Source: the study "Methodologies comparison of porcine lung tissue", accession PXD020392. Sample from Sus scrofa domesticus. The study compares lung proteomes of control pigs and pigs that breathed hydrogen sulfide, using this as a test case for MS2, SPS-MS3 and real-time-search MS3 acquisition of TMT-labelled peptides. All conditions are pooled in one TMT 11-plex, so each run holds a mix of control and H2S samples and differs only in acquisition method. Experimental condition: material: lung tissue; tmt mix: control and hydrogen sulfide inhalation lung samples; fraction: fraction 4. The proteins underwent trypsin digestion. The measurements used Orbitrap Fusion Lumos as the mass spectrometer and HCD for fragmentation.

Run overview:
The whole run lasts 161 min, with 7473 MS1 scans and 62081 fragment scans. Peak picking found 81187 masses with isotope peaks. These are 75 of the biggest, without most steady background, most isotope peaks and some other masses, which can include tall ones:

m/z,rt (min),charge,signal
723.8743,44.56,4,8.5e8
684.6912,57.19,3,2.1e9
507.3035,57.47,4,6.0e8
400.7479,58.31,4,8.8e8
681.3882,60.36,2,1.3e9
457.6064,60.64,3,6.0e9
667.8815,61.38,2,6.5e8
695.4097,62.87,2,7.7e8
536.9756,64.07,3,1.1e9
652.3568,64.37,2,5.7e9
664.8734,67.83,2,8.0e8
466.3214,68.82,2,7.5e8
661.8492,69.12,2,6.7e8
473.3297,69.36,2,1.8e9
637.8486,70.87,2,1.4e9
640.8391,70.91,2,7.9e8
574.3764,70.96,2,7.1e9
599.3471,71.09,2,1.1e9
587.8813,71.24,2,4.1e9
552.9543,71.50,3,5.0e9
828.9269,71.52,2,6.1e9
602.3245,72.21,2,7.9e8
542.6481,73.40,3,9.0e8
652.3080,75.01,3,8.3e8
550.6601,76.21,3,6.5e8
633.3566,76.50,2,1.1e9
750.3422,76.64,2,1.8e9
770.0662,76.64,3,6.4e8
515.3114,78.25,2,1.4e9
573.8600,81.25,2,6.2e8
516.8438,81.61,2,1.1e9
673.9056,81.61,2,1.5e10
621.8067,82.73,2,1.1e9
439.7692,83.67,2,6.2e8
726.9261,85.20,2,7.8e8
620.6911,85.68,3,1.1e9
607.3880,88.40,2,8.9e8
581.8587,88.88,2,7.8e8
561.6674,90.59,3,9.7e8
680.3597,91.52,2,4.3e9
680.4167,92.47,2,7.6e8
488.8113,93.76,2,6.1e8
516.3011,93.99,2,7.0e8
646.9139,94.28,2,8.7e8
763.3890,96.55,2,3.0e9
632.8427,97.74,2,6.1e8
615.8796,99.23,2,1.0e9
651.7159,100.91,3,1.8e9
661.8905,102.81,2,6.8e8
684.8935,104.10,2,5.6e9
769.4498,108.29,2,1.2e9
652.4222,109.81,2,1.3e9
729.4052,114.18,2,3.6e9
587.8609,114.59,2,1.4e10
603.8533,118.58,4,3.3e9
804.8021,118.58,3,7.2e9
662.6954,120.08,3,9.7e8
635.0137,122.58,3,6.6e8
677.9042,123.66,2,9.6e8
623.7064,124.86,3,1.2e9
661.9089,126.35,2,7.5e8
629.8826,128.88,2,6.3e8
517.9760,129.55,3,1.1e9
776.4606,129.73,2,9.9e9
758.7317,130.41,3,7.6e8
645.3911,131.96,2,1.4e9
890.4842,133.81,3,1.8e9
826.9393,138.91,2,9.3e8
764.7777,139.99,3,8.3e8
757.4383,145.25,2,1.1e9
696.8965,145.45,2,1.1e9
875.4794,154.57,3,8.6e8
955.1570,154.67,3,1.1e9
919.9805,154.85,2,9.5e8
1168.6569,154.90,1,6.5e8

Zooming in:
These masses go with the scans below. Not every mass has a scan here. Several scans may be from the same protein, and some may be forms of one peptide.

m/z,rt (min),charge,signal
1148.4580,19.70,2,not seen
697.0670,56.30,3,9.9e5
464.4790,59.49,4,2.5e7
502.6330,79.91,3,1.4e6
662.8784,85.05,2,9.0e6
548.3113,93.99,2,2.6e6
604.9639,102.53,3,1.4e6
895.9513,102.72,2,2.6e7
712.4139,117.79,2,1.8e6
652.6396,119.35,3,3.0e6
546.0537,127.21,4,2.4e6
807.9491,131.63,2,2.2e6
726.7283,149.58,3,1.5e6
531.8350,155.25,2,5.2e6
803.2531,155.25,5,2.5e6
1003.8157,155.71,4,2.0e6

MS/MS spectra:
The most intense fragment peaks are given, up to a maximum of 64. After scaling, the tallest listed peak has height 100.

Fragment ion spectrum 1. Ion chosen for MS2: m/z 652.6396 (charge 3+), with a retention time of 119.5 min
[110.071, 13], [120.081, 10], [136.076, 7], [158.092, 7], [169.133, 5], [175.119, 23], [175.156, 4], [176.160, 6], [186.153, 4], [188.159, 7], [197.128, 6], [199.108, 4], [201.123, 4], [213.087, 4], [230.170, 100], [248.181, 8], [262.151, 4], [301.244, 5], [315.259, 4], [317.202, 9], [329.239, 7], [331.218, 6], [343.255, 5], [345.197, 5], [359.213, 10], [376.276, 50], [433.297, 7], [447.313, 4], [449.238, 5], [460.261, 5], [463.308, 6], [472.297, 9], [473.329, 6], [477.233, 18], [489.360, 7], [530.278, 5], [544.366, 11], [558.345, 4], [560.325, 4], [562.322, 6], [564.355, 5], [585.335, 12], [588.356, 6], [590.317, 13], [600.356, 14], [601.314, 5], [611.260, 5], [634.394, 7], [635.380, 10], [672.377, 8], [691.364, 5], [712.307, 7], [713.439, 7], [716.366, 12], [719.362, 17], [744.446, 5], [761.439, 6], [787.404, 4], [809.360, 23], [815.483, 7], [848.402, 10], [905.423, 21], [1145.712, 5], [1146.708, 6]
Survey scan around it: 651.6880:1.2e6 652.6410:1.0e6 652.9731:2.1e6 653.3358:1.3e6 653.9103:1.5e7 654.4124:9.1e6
Interpreted peaks: 120.081: imm F, 158.092: y1-17, 175.119: y1, 230.170: intact tag, 317.202: b1, 449.238: a2, 477.233: b2, 562.322: a3, 590.317: b3, 611.260: y4, 691.364: a4, 712.307: y5, 719.362: b4, 809.360: y6, 848.402: b5, 905.423: b6
Top candidate: (tmt)-SC(cam)LEEGLEPTC(cam)FER (confidence 99%)
Source protein: Flavin-containing monooxygenase (FMO3, A0A1R7SPQ2)

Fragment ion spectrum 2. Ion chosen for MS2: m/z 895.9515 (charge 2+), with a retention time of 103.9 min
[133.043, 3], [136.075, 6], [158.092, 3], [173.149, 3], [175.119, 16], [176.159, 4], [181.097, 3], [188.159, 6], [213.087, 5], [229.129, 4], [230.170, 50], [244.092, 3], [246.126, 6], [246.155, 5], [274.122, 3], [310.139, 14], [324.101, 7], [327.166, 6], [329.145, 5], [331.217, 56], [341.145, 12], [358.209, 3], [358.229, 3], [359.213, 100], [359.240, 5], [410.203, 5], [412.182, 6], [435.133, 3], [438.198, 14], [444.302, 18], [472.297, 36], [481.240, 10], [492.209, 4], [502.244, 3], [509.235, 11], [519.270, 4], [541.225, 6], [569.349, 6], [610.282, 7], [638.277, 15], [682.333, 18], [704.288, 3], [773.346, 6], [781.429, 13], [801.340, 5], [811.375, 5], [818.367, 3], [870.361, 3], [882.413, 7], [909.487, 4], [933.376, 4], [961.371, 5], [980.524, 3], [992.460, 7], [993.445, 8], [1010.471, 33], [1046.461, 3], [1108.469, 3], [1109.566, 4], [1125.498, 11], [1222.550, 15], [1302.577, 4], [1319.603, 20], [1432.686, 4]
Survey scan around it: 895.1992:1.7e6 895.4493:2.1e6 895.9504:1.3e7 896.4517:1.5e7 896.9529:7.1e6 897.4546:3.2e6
Interpreted peaks: 133.043: imm C(cam), 136.075: imm Y, 158.092: y1-17, 175.119: y1, 213.087: PD internal, 229.129: y2-17, 230.170: intact tag, 244.092: DQ internal, 246.126: C(cam)I-28 internal, 246.155: y2, 274.122: C(cam)I internal, 310.139: PPD internal, 324.101: YC(cam) internal, 329.145: QAE internal, 331.217: a1, 341.145: PDQ internal, 359.213: b1, 359.240: y3, 412.182: PDQA internal, 438.198: PPDQ internal, 444.302: a2, 472.297: b2, 492.209: QAEY internal, 502.244: y4-17, 509.235: PPDQA internal, 519.270: y4, 541.225: PDQAE internal, 569.349: b3, 638.277: PPDQAE internal, 682.333: y5, 704.288: PDQAEY internal, 781.429: b5, 811.375: y6, 882.413: y7, 909.487: b6, 980.524: b7, 992.460: y8-18, 993.445: y8-17, 1010.471: y8, 1108.469: y9-17, 1109.566: b8, 1125.498: y9, 1222.550: y10, 1302.577: y11-17, 1319.603: y11
Top candidate: (tmt)-ELPPDQAEYC(cam)IAR (confidence 99%)
Source protein: Alpha-actinin-4 isoform 1 (A0A481CHK3)

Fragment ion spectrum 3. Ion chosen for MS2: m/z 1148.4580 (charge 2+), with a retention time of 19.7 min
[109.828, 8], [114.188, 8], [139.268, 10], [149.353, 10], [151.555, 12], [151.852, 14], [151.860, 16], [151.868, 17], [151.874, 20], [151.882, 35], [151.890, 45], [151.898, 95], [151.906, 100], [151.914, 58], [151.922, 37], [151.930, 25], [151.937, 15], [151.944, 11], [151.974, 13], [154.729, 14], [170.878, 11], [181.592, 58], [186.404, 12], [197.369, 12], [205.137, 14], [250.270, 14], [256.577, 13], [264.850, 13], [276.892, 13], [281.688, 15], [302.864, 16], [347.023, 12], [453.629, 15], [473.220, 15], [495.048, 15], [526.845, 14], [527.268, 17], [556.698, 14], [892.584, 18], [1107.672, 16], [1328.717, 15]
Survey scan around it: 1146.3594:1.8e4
Interpreted peaks: no ion series assigned
Top candidate: not identified

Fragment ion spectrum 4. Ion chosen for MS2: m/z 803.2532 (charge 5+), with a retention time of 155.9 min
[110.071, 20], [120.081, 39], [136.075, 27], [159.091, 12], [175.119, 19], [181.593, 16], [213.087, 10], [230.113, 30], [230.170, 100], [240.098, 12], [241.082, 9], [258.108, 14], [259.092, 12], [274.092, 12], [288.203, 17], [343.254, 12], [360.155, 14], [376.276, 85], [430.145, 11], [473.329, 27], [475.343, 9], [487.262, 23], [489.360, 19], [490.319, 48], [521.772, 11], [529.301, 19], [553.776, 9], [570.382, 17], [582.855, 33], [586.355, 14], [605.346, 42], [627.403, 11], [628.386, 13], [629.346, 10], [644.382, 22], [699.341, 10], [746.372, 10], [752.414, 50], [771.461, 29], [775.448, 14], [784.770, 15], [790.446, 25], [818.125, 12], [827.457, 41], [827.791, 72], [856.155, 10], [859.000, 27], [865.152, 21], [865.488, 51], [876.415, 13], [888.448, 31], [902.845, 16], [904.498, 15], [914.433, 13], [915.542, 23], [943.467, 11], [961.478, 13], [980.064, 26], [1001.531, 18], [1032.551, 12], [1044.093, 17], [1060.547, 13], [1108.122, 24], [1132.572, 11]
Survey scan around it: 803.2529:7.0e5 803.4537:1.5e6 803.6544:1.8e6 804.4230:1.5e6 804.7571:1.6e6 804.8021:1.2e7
Interpreted peaks: 110.071: imm H, 120.081: imm F, 136.075: imm Y, 230.113: EQ-28 internal, 230.170: intact tag, 240.098: EQ-18 internal, 258.108: EQ internal, 376.276: y1, 490.319: y2, 582.855: b6^2, 605.346: y3, 644.382: b4, 752.414: y4, 784.770: b16^3, 827.457: b17^3, 827.791: b17^3 isotope, 859.000: b11^2, 865.152: b18^3, 865.488: b18^3 isotope, 902.845: b19^3, 915.542: b12^2, 980.064: b13^2, 1044.093: b14^2, 1108.122: b15^2
Top candidate: (tmt)-SIVDYK(tmt)PNLDLLEQQHQLIQEALIFDNK(tmt) (confidence 99%)
Source protein: Alpha-actinin-4 isoform 1 (A0A481CHK3)

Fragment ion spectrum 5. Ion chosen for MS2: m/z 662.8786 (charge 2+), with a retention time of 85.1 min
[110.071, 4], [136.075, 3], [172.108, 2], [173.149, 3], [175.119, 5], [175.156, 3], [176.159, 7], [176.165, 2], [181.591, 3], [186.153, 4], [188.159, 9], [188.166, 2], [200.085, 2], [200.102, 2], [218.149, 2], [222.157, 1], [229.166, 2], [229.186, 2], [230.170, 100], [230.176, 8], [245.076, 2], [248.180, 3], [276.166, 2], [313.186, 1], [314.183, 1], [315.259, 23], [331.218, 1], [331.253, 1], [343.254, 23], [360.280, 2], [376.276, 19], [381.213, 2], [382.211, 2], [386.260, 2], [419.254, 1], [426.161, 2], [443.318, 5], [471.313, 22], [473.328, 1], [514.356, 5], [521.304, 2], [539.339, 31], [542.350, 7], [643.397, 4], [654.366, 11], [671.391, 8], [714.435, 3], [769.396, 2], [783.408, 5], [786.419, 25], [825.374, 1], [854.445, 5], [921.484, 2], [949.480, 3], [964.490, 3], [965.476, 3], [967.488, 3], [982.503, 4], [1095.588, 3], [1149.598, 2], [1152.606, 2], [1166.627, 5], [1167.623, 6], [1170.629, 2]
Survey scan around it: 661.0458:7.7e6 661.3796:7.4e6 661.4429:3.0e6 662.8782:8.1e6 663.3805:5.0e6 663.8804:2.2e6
Interpreted peaks: 136.075: imm Y, 172.108: QA-28 internal, 200.102: QA internal, 230.170: intact tag, 245.076: ED internal, 315.259: a1, 343.254: b1, 376.276: y1, 443.318: a2, 471.313: b2, 514.356: a3, 539.339: y2, 542.350: b3, 643.397: a4, 654.366: y3, 671.391: b4, 769.396: b5-17, 783.408: y4, 786.419: b5, 854.445: y5, 921.484: a6, 949.480: b6, 964.490: y6-18, 965.476: y6-17, 982.503: y6
Top candidate: (tmt)-LQAEDYK(tmt) (confidence 99%)
Source protein: Sphingomyelin phosphodiesterase 4 (SMPD4, A0A4X1UT09)

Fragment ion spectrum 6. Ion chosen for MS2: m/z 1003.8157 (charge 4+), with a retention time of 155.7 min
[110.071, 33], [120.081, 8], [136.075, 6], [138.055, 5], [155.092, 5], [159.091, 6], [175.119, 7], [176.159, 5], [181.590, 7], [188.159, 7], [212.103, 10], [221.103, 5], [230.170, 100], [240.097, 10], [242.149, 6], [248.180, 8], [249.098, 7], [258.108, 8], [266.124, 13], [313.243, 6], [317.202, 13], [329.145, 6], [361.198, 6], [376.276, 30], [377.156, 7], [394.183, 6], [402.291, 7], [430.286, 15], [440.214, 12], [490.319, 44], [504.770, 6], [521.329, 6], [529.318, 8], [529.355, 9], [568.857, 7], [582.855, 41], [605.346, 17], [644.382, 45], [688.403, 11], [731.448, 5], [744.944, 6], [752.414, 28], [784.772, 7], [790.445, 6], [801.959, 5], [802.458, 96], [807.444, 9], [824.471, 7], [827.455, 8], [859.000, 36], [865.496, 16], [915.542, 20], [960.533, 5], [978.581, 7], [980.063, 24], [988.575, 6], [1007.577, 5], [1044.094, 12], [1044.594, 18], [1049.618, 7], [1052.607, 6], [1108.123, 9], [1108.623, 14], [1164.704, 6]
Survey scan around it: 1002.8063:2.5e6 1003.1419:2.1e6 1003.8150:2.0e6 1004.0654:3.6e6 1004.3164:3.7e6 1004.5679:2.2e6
The same neutral mass as scan 4, in a different charge state and at about the same time. The peaks in common include that scan's b14^2, b15^2, b16^3, b17^3, y1, y2, y3 and y4.
Interpreted peaks: 110.071: imm H, 120.081: imm F, 136.075: imm Y, 212.103: PN internal, 230.170: intact tag, 240.097: EQ-18 internal, 242.149: QL internal, 258.108: EQ internal, 266.124: QH internal, 317.202: b1, 329.145: QEA internal, 376.276: y1, 394.183: QQH internal, 402.291: a2, 430.286: b2, 440.214: PNLD internal, 490.319: y2, 521.329: YK(tmt) internal, 529.355: b3, 582.855: b6^2, 605.346: y3, 644.382: b4, 688.403: b8^2, 744.944: b9^2, 752.414: y4, 784.772: b16^3, 802.458: b10^2, 807.444: b5, 827.455: b17^3, 859.000: b11^2, 865.496: y5, 915.542: b12^2, 978.581: y6, 980.063: b13^2, 1044.094: b14^2, 1044.594: b14^2 isotope, 1049.618: y7, 1108.123: b15^2, 1108.623: b15^2 isotope, 1164.704: b6
Top candidate: (tmt)-SIVDYK(tmt)PNLDLLEQQHQLIQEALIFDNK(tmt) (confidence 99%)
Source protein: Alpha-actinin-4 isoform 1 (A0A481CHK3)

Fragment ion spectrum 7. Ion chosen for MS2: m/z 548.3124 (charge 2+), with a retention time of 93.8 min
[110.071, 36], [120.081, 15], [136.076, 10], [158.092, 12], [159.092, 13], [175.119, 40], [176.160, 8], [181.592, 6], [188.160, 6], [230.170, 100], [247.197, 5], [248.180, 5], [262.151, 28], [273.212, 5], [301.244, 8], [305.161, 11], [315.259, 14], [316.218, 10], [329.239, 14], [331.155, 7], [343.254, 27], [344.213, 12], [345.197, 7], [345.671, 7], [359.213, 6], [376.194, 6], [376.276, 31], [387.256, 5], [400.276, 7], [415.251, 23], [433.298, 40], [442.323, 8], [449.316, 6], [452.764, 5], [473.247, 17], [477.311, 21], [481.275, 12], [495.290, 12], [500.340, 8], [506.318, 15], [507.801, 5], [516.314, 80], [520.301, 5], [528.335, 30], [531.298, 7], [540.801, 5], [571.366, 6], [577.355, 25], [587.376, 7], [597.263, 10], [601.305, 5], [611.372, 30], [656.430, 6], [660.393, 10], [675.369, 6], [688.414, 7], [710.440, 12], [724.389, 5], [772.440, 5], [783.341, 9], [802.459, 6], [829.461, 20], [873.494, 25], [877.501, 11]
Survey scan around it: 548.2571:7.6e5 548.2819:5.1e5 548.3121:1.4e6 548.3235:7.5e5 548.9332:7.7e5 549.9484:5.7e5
Interpreted peaks: 120.081: imm F, 158.092: y1-17, 175.119: y1, 230.170: intact tag, 305.161: y2-17, 316.218: a1, 344.213: b1, 387.256: a2, 415.251: b2, 500.340: a3, 516.314: parent-64^2, 528.335: b3, 611.372: b4-64, 675.369: b4, 688.414: y6-64, 710.440: b5-64
Top candidate: (tmt)-NALM(ox)VFR (confidence 70%)
Source protein: Sphingomyelin phosphodiesterase 4 (SMPD4, A0A4X1UT09), if the peptide is right
Another precursor seems to contribute: (tmt)-IYAM(ox)HWGYDSR/3 at m/z 548.60, with 262.151: y2, 506.318: b2, 577.355: b3, 597.263: y5, 724.389: b4, 783.341: y6

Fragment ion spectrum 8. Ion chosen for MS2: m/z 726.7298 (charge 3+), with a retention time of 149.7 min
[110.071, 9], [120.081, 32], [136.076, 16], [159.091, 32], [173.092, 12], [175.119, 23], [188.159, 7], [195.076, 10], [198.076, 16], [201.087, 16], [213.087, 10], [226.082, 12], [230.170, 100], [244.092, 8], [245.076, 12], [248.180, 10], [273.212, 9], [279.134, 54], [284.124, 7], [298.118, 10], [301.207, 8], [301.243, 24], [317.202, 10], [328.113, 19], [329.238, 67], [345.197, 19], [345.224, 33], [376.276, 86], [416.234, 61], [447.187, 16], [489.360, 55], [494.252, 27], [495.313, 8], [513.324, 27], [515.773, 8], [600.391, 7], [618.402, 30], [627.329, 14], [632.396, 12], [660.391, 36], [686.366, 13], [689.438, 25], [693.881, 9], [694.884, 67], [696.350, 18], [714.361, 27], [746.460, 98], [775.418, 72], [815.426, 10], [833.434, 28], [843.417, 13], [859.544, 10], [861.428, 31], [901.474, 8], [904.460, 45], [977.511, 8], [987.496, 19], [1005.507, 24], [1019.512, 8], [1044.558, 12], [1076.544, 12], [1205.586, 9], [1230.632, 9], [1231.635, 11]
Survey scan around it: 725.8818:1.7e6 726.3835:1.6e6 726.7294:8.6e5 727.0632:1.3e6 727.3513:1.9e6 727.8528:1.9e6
Interpreted peaks: 120.081: imm F, 173.092: TA internal, 201.087: AE internal, 226.082: EN-18 internal, 230.170: intact tag, 244.092: EN internal, 245.076: DE internal, 301.243: a1, 329.238: b1, 345.224: y4^2, 376.276: y1, 447.187: PSFD internal, 489.360: y2, 495.313: b3-18, 513.324: b3, 600.391: y3-18, 618.402: y3, 632.396: a4, 660.391: b4, 689.438: y4, 746.460: y5, 775.418: b5, 833.434: y13^2, 859.544: y6, 904.460: b6, 977.511: a7, 987.496: b7-18, 1005.507: b7, 1076.544: b8, 1205.586: b9
Top candidate: (tmt)-VPSFDETAENIGAELK(tmt) (confidence 99%)
Source protein: Proton-coupled zinc antiporter SLC30A9, mitochondrial (SLC30A9, B5U335)

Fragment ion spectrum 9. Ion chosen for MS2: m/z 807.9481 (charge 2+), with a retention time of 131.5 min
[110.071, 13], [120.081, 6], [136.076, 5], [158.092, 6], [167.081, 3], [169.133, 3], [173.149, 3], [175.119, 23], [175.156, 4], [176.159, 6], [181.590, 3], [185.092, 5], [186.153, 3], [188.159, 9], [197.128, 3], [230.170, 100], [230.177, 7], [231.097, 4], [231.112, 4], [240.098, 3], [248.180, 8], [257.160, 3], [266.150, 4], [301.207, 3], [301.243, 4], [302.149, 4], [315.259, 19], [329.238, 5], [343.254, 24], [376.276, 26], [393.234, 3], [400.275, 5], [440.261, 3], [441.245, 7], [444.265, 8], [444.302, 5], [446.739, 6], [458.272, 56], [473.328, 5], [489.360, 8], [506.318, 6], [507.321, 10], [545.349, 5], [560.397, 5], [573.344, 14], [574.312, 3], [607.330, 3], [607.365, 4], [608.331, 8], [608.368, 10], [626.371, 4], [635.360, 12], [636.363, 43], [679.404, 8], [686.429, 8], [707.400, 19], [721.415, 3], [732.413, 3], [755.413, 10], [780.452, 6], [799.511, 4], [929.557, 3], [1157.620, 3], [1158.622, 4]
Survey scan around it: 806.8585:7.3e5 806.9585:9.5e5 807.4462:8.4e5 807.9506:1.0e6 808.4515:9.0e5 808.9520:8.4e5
Interpreted peaks: 158.092: y1-17, 175.119: y1, 230.170: intact tag, 257.160: y2-17, 315.259: a1, 343.254: b1, 440.261: y4-18, 441.245: y4-17, 444.302: b2, 458.272: y4, 545.349: a3, 573.344: b3, 686.429: b4, 799.511: b5, 1157.620: b8, 1158.622: b8 isotope
Top candidate: (tmt)-LTELLENDPSVR (confidence 99%)
Source protein: Proton-coupled zinc antiporter SLC30A9, mitochondrial (SLC30A9, B5U335)

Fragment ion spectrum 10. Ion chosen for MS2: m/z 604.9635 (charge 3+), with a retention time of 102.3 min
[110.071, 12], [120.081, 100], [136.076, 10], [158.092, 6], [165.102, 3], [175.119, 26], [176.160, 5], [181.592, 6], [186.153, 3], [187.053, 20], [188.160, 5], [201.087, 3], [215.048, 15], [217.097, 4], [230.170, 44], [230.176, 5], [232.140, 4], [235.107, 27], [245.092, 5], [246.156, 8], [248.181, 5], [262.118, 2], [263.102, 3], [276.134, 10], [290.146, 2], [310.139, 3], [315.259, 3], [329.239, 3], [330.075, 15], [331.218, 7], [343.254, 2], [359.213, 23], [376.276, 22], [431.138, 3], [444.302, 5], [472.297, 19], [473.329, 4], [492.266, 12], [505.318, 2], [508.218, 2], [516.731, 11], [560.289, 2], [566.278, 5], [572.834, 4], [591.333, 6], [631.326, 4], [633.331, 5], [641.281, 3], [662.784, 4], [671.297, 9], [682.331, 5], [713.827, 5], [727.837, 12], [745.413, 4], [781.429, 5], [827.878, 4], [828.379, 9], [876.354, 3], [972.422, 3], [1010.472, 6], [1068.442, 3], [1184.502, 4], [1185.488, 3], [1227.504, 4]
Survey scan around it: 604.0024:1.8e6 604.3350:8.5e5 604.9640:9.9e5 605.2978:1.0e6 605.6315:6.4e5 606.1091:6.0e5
Relative to scan 2, the neutral mass is about 21.98 Da heavier. Recurring here: scan 2's b1, b2, y1, y2, y5 and y8.
Interpreted peaks: 136.076: imm Y, 158.092: y1-17, 175.119: y1, 230.170: intact tag, 246.156: y2, 331.218: a1, 359.213: b1, 444.302: a2, 472.297: b2, 508.218: YC(cam)IA internal, 662.784: y11-17^2, 671.297: y11^2, 682.331: y5, 727.837: y12^2, 1010.472: y8, 1227.504: y10-17
Top candidate: (tmt)-ELPPDQAEYC(cam)IAR + a sodium ion in place of a proton (+21.982 Da) (site open) (confidence 90%)
Source protein: Alpha-actinin-4 isoform 1 (A0A481CHK3)

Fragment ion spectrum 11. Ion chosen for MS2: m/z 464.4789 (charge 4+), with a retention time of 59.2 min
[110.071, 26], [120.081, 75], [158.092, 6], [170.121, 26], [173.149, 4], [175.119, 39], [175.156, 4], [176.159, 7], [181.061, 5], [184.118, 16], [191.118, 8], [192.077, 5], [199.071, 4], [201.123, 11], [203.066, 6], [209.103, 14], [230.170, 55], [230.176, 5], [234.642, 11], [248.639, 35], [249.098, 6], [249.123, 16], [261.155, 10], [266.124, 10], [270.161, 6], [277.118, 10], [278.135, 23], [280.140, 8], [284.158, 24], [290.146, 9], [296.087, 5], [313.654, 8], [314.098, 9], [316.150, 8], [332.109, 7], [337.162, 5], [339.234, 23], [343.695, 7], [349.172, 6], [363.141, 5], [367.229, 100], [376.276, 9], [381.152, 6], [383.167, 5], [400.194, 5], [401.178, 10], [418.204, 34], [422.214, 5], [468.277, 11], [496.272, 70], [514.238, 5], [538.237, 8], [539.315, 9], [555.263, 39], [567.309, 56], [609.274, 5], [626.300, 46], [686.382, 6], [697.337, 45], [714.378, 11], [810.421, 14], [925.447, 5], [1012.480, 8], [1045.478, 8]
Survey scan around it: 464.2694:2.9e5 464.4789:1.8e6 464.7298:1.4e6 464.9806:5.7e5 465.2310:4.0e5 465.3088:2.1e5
Interpreted peaks: 110.071: imm H, 120.081: imm F, 158.092: y1-17, 175.119: y1, 184.118: b1^2, 203.066: SD internal, 209.103: AH internal, 230.170: intact tag, 248.639: b2^2, 249.123: FE-28 internal, 266.124: HQ internal, 277.118: FE internal, 278.135: y4^2, 280.140: AAH internal, 284.158: b3^2, 290.146: y2, 313.654: y5^2, 314.098: ESD-18 internal, 316.150: SDL internal, 332.109: ESD internal, 337.162: AHQ internal, 339.234: a1, 349.172: y6^2, 367.229: b1, 381.152: HQD internal, 400.194: y3-18, 401.178: y3-17, 418.204: y3, 422.214: b5^2, 468.277: a2, 496.272: b2, 514.238: b7-18^2, 538.237: y4-17, 539.315: a3, 555.263: y4, 567.309: b3, 609.274: y5-17, 626.300: y5, 686.382: a4, 697.337: y6, 714.378: b4, 810.421: y7, 925.447: y8, 1012.480: y9, 1045.478: b7
Top candidate: (tmt)-HEAFESDLAAHQDR (confidence 99%)
Source protein: Alpha-actinin-4 isoform 1 (A0A481CHK3)

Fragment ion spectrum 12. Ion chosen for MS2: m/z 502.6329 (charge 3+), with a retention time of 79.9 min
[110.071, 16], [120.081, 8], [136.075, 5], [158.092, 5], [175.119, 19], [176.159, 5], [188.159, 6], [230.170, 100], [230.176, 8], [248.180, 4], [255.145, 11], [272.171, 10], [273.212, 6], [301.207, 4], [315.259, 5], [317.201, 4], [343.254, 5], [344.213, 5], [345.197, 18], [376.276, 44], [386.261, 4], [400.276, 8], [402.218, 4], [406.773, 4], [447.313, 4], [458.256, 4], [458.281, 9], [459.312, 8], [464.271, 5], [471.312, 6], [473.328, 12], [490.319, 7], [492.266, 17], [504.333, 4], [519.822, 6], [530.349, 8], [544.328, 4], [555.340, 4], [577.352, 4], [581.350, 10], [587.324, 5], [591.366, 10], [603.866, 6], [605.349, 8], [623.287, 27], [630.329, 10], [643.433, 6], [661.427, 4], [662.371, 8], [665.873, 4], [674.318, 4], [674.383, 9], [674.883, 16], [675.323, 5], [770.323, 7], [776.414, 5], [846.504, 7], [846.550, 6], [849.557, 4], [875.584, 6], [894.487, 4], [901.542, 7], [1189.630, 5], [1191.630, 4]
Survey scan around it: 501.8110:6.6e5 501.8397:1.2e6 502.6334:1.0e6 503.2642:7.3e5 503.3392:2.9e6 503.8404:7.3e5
Interpreted peaks: 120.081: imm F, 158.092: y1-17, 175.119: y1, 230.170: intact tag, 255.145: y2-17, 272.171: y2, 317.201: a1, 345.197: b1, 464.271: a2, 492.266: b2, 577.352: a3, 581.350: y8^2, 605.349: b3, 662.371: b4, 776.414: b5, 901.542: y6
Top candidate: (tmt)-DFLGNTK(tmt)PR (confidence 99%)
Source protein: Proton-coupled zinc antiporter SLC30A9, mitochondrial (SLC30A9, B5U335)

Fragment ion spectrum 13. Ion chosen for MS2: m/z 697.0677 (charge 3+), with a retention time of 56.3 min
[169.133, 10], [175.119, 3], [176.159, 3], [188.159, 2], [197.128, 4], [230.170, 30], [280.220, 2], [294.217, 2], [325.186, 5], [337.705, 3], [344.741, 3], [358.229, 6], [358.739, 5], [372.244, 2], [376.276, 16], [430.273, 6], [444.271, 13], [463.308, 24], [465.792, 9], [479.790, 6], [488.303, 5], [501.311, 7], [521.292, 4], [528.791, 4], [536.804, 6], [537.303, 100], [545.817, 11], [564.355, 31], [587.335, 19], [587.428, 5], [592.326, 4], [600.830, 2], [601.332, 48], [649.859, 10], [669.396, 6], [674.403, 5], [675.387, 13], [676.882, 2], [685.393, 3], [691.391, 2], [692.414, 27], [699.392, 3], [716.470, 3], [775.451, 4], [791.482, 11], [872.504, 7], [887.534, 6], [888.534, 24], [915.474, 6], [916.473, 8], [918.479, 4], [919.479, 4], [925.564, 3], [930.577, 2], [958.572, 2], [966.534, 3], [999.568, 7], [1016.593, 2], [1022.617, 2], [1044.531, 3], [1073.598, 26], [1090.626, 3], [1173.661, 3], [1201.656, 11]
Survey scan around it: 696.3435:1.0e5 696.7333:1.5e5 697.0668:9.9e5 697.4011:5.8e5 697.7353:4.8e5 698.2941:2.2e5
Interpreted peaks: 169.133: PV-28 internal, 197.128: PV internal, 230.170: intact tag, 294.217: b1^2, 325.186: QPV internal, 337.705: y4-18^2, 358.739: b2^2, 376.276: y1, 444.271: b4^2, 463.308: y2, 479.790: b5^2, 528.791: b6-17^2, 537.303: b6^2, 564.355: y3, 587.428: b1, 592.326: b7-18^2, 601.332: b7^2, 649.859: b8^2, 674.403: y4-18, 675.387: y4-17, 691.391: parent-17^3, 692.414: y4, 699.392: b9^2, 716.470: b2, 791.482: y5, 887.534: b4, 888.534: y6, 930.577: a5, 958.572: b5, 999.568: y7-17, 1016.593: y7, 1073.598: b6, 1173.661: a7, 1201.656: b7
Top candidate: (tmt)-K(tmt)EGNADQPVQTSK(tmt) (confidence 99%)
Source protein: REST corepressor 3 (RCOR3, A0A8D2BLK7)

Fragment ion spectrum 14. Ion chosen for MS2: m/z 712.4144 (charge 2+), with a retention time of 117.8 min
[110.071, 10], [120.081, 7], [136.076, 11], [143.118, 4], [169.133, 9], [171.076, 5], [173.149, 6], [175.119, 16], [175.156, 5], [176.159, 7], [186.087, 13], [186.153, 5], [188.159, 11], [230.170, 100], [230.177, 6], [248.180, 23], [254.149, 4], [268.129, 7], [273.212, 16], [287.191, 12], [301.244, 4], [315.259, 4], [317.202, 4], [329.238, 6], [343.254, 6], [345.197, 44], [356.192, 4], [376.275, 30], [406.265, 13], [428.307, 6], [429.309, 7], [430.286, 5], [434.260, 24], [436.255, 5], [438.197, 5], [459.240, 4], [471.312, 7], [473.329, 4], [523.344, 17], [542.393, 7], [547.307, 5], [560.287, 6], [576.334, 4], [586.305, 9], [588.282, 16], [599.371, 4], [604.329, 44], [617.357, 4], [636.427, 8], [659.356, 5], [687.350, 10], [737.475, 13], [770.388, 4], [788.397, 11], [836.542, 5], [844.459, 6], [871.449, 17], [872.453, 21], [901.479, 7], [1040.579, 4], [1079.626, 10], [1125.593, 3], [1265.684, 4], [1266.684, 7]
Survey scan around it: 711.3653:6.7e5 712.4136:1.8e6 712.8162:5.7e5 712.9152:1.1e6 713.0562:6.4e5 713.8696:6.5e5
Interpreted peaks: 120.081: imm F, 230.170: intact tag, 317.202: a1, 345.197: b1, 376.275: y1, 459.240: b2, 523.344: y2, 560.287: a3, 588.282: b3, 636.427: y3, 659.356: a4, 687.350: b4, 737.475: y4, 770.388: b5-18, 788.397: b5, 836.542: y5, 901.479: b6, 1079.626: y7
Top candidate: (tmt)-N(deam)NEVTLFK(tmt) (confidence 99%)
Source protein: Flavin-containing monooxygenase (FMO3, A0A1R7SPQ2)

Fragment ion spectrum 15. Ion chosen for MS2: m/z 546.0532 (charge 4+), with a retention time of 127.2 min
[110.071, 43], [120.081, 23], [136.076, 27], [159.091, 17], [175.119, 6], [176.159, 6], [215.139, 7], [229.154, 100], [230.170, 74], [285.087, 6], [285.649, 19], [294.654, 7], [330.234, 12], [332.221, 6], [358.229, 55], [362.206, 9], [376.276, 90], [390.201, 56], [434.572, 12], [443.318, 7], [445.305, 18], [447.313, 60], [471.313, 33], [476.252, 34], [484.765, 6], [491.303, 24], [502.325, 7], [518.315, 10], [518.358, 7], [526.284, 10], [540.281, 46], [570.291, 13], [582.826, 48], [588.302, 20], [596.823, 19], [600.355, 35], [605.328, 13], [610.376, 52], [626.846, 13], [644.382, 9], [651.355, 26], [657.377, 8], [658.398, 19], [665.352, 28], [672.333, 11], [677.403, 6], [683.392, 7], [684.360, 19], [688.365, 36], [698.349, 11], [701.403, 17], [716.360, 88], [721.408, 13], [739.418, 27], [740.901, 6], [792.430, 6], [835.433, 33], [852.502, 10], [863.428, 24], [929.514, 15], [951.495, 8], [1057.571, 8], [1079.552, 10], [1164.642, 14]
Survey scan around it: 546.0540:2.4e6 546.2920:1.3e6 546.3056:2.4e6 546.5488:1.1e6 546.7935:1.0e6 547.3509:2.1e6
Interpreted peaks: 110.071: imm H, 136.076: imm Y, 230.170: intact tag, 330.234: a1, 358.229: b1, 376.276: y1, 443.318: a2, 447.313: y2, 471.313: b2, 600.355: b3, 610.376: y3, 665.352: b9^2, 683.392: b4-18, 684.360: y9^2, 701.403: b4, 721.408: y4-18, 739.418: y4, 740.901: y10^2, 852.502: y5, 951.495: b6, 1079.552: b7
Top candidate: (tmt)-QLETIDQLHLEYAK(tmt), carrying a sodium ion in place of a proton (+21.982 Da) at an undetermined site (confidence 90%)
Source protein: Alpha-actinin-4 isoform 1 (A0A481CHK3)

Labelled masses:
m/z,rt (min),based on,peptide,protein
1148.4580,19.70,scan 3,unknown,-
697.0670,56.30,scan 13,(tmt)-K(tmt)EGNADQPVQTSK(tmt),RCOR3
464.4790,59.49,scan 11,(tmt)-HEAFESDLAAHQDR,Alpha-actinin-4 isoform 1 (A0A481CHK3)
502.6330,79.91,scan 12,(tmt)-DFLGNTK(tmt)PR,SLC30A9
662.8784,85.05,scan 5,(tmt)-LQAEDYK(tmt),SMPD4
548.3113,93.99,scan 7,(tmt)-NALM(ox)VFR (uncertain),"SMPD4, if the peptide is right"
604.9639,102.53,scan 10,"(tmt)-ELPPDQAEYC(cam)IAR plus a sodium ion in place of a proton (+21.982 Da), site not determined",Alpha-actinin-4 isoform 1 (A0A481CHK3)
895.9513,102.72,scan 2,(tmt)-ELPPDQAEYC(cam)IAR,Alpha-actinin-4 isoform 1 (A0A481CHK3)
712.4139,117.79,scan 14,(tmt)-N(deam)NEVTLFK(tmt),FMO3
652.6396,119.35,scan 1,(tmt)-SC(cam)LEEGLEPTC(cam)FER,FMO3
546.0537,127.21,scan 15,"(tmt)-QLETIDQLHLEYAK(tmt) and a sodium ion in place of a proton (+21.982 Da), position not fixed by the fragments",Alpha-actinin-4 isoform 1 (A0A481CHK3)
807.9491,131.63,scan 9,(tmt)-LTELLENDPSVR,SLC30A9
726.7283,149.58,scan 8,(tmt)-VPSFDETAENIGAELK(tmt),SLC30A9
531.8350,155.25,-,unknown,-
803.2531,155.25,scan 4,(tmt)-SIVDYK(tmt)PNLDLLEQQHQLIQEALIFDNK(tmt),Alpha-actinin-4 isoform 1 (A0A481CHK3)
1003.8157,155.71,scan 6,(tmt)-SIVDYK(tmt)PNLDLLEQQHQLIQEALIFDNK(tmt),Alpha-actinin-4 isoform 1 (A0A481CHK3)

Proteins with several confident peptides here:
- Scans 1 and 14: 2 peptides of Flavin-containing monooxygenase (FMO3, A0A1R7SPQ2). These scans cover residues 20-33 and 347-354 of its 532 residues.
- Scans 2, 4, 6, 10, 11 and 15: 4 peptides of Alpha-actinin-4 isoform 1 (A0A481CHK3). These scans cover residues 437-450, 503-516, 677-704 and 851-863 of its 892 residues.
- Scans 8, 9 and 12: 3 peptides of Proton-coupled zinc antiporter SLC30A9, mitochondrial (SLC30A9, B5U335). These scans cover residues 82-97, 215-223 and 460-471 of its 566 residues.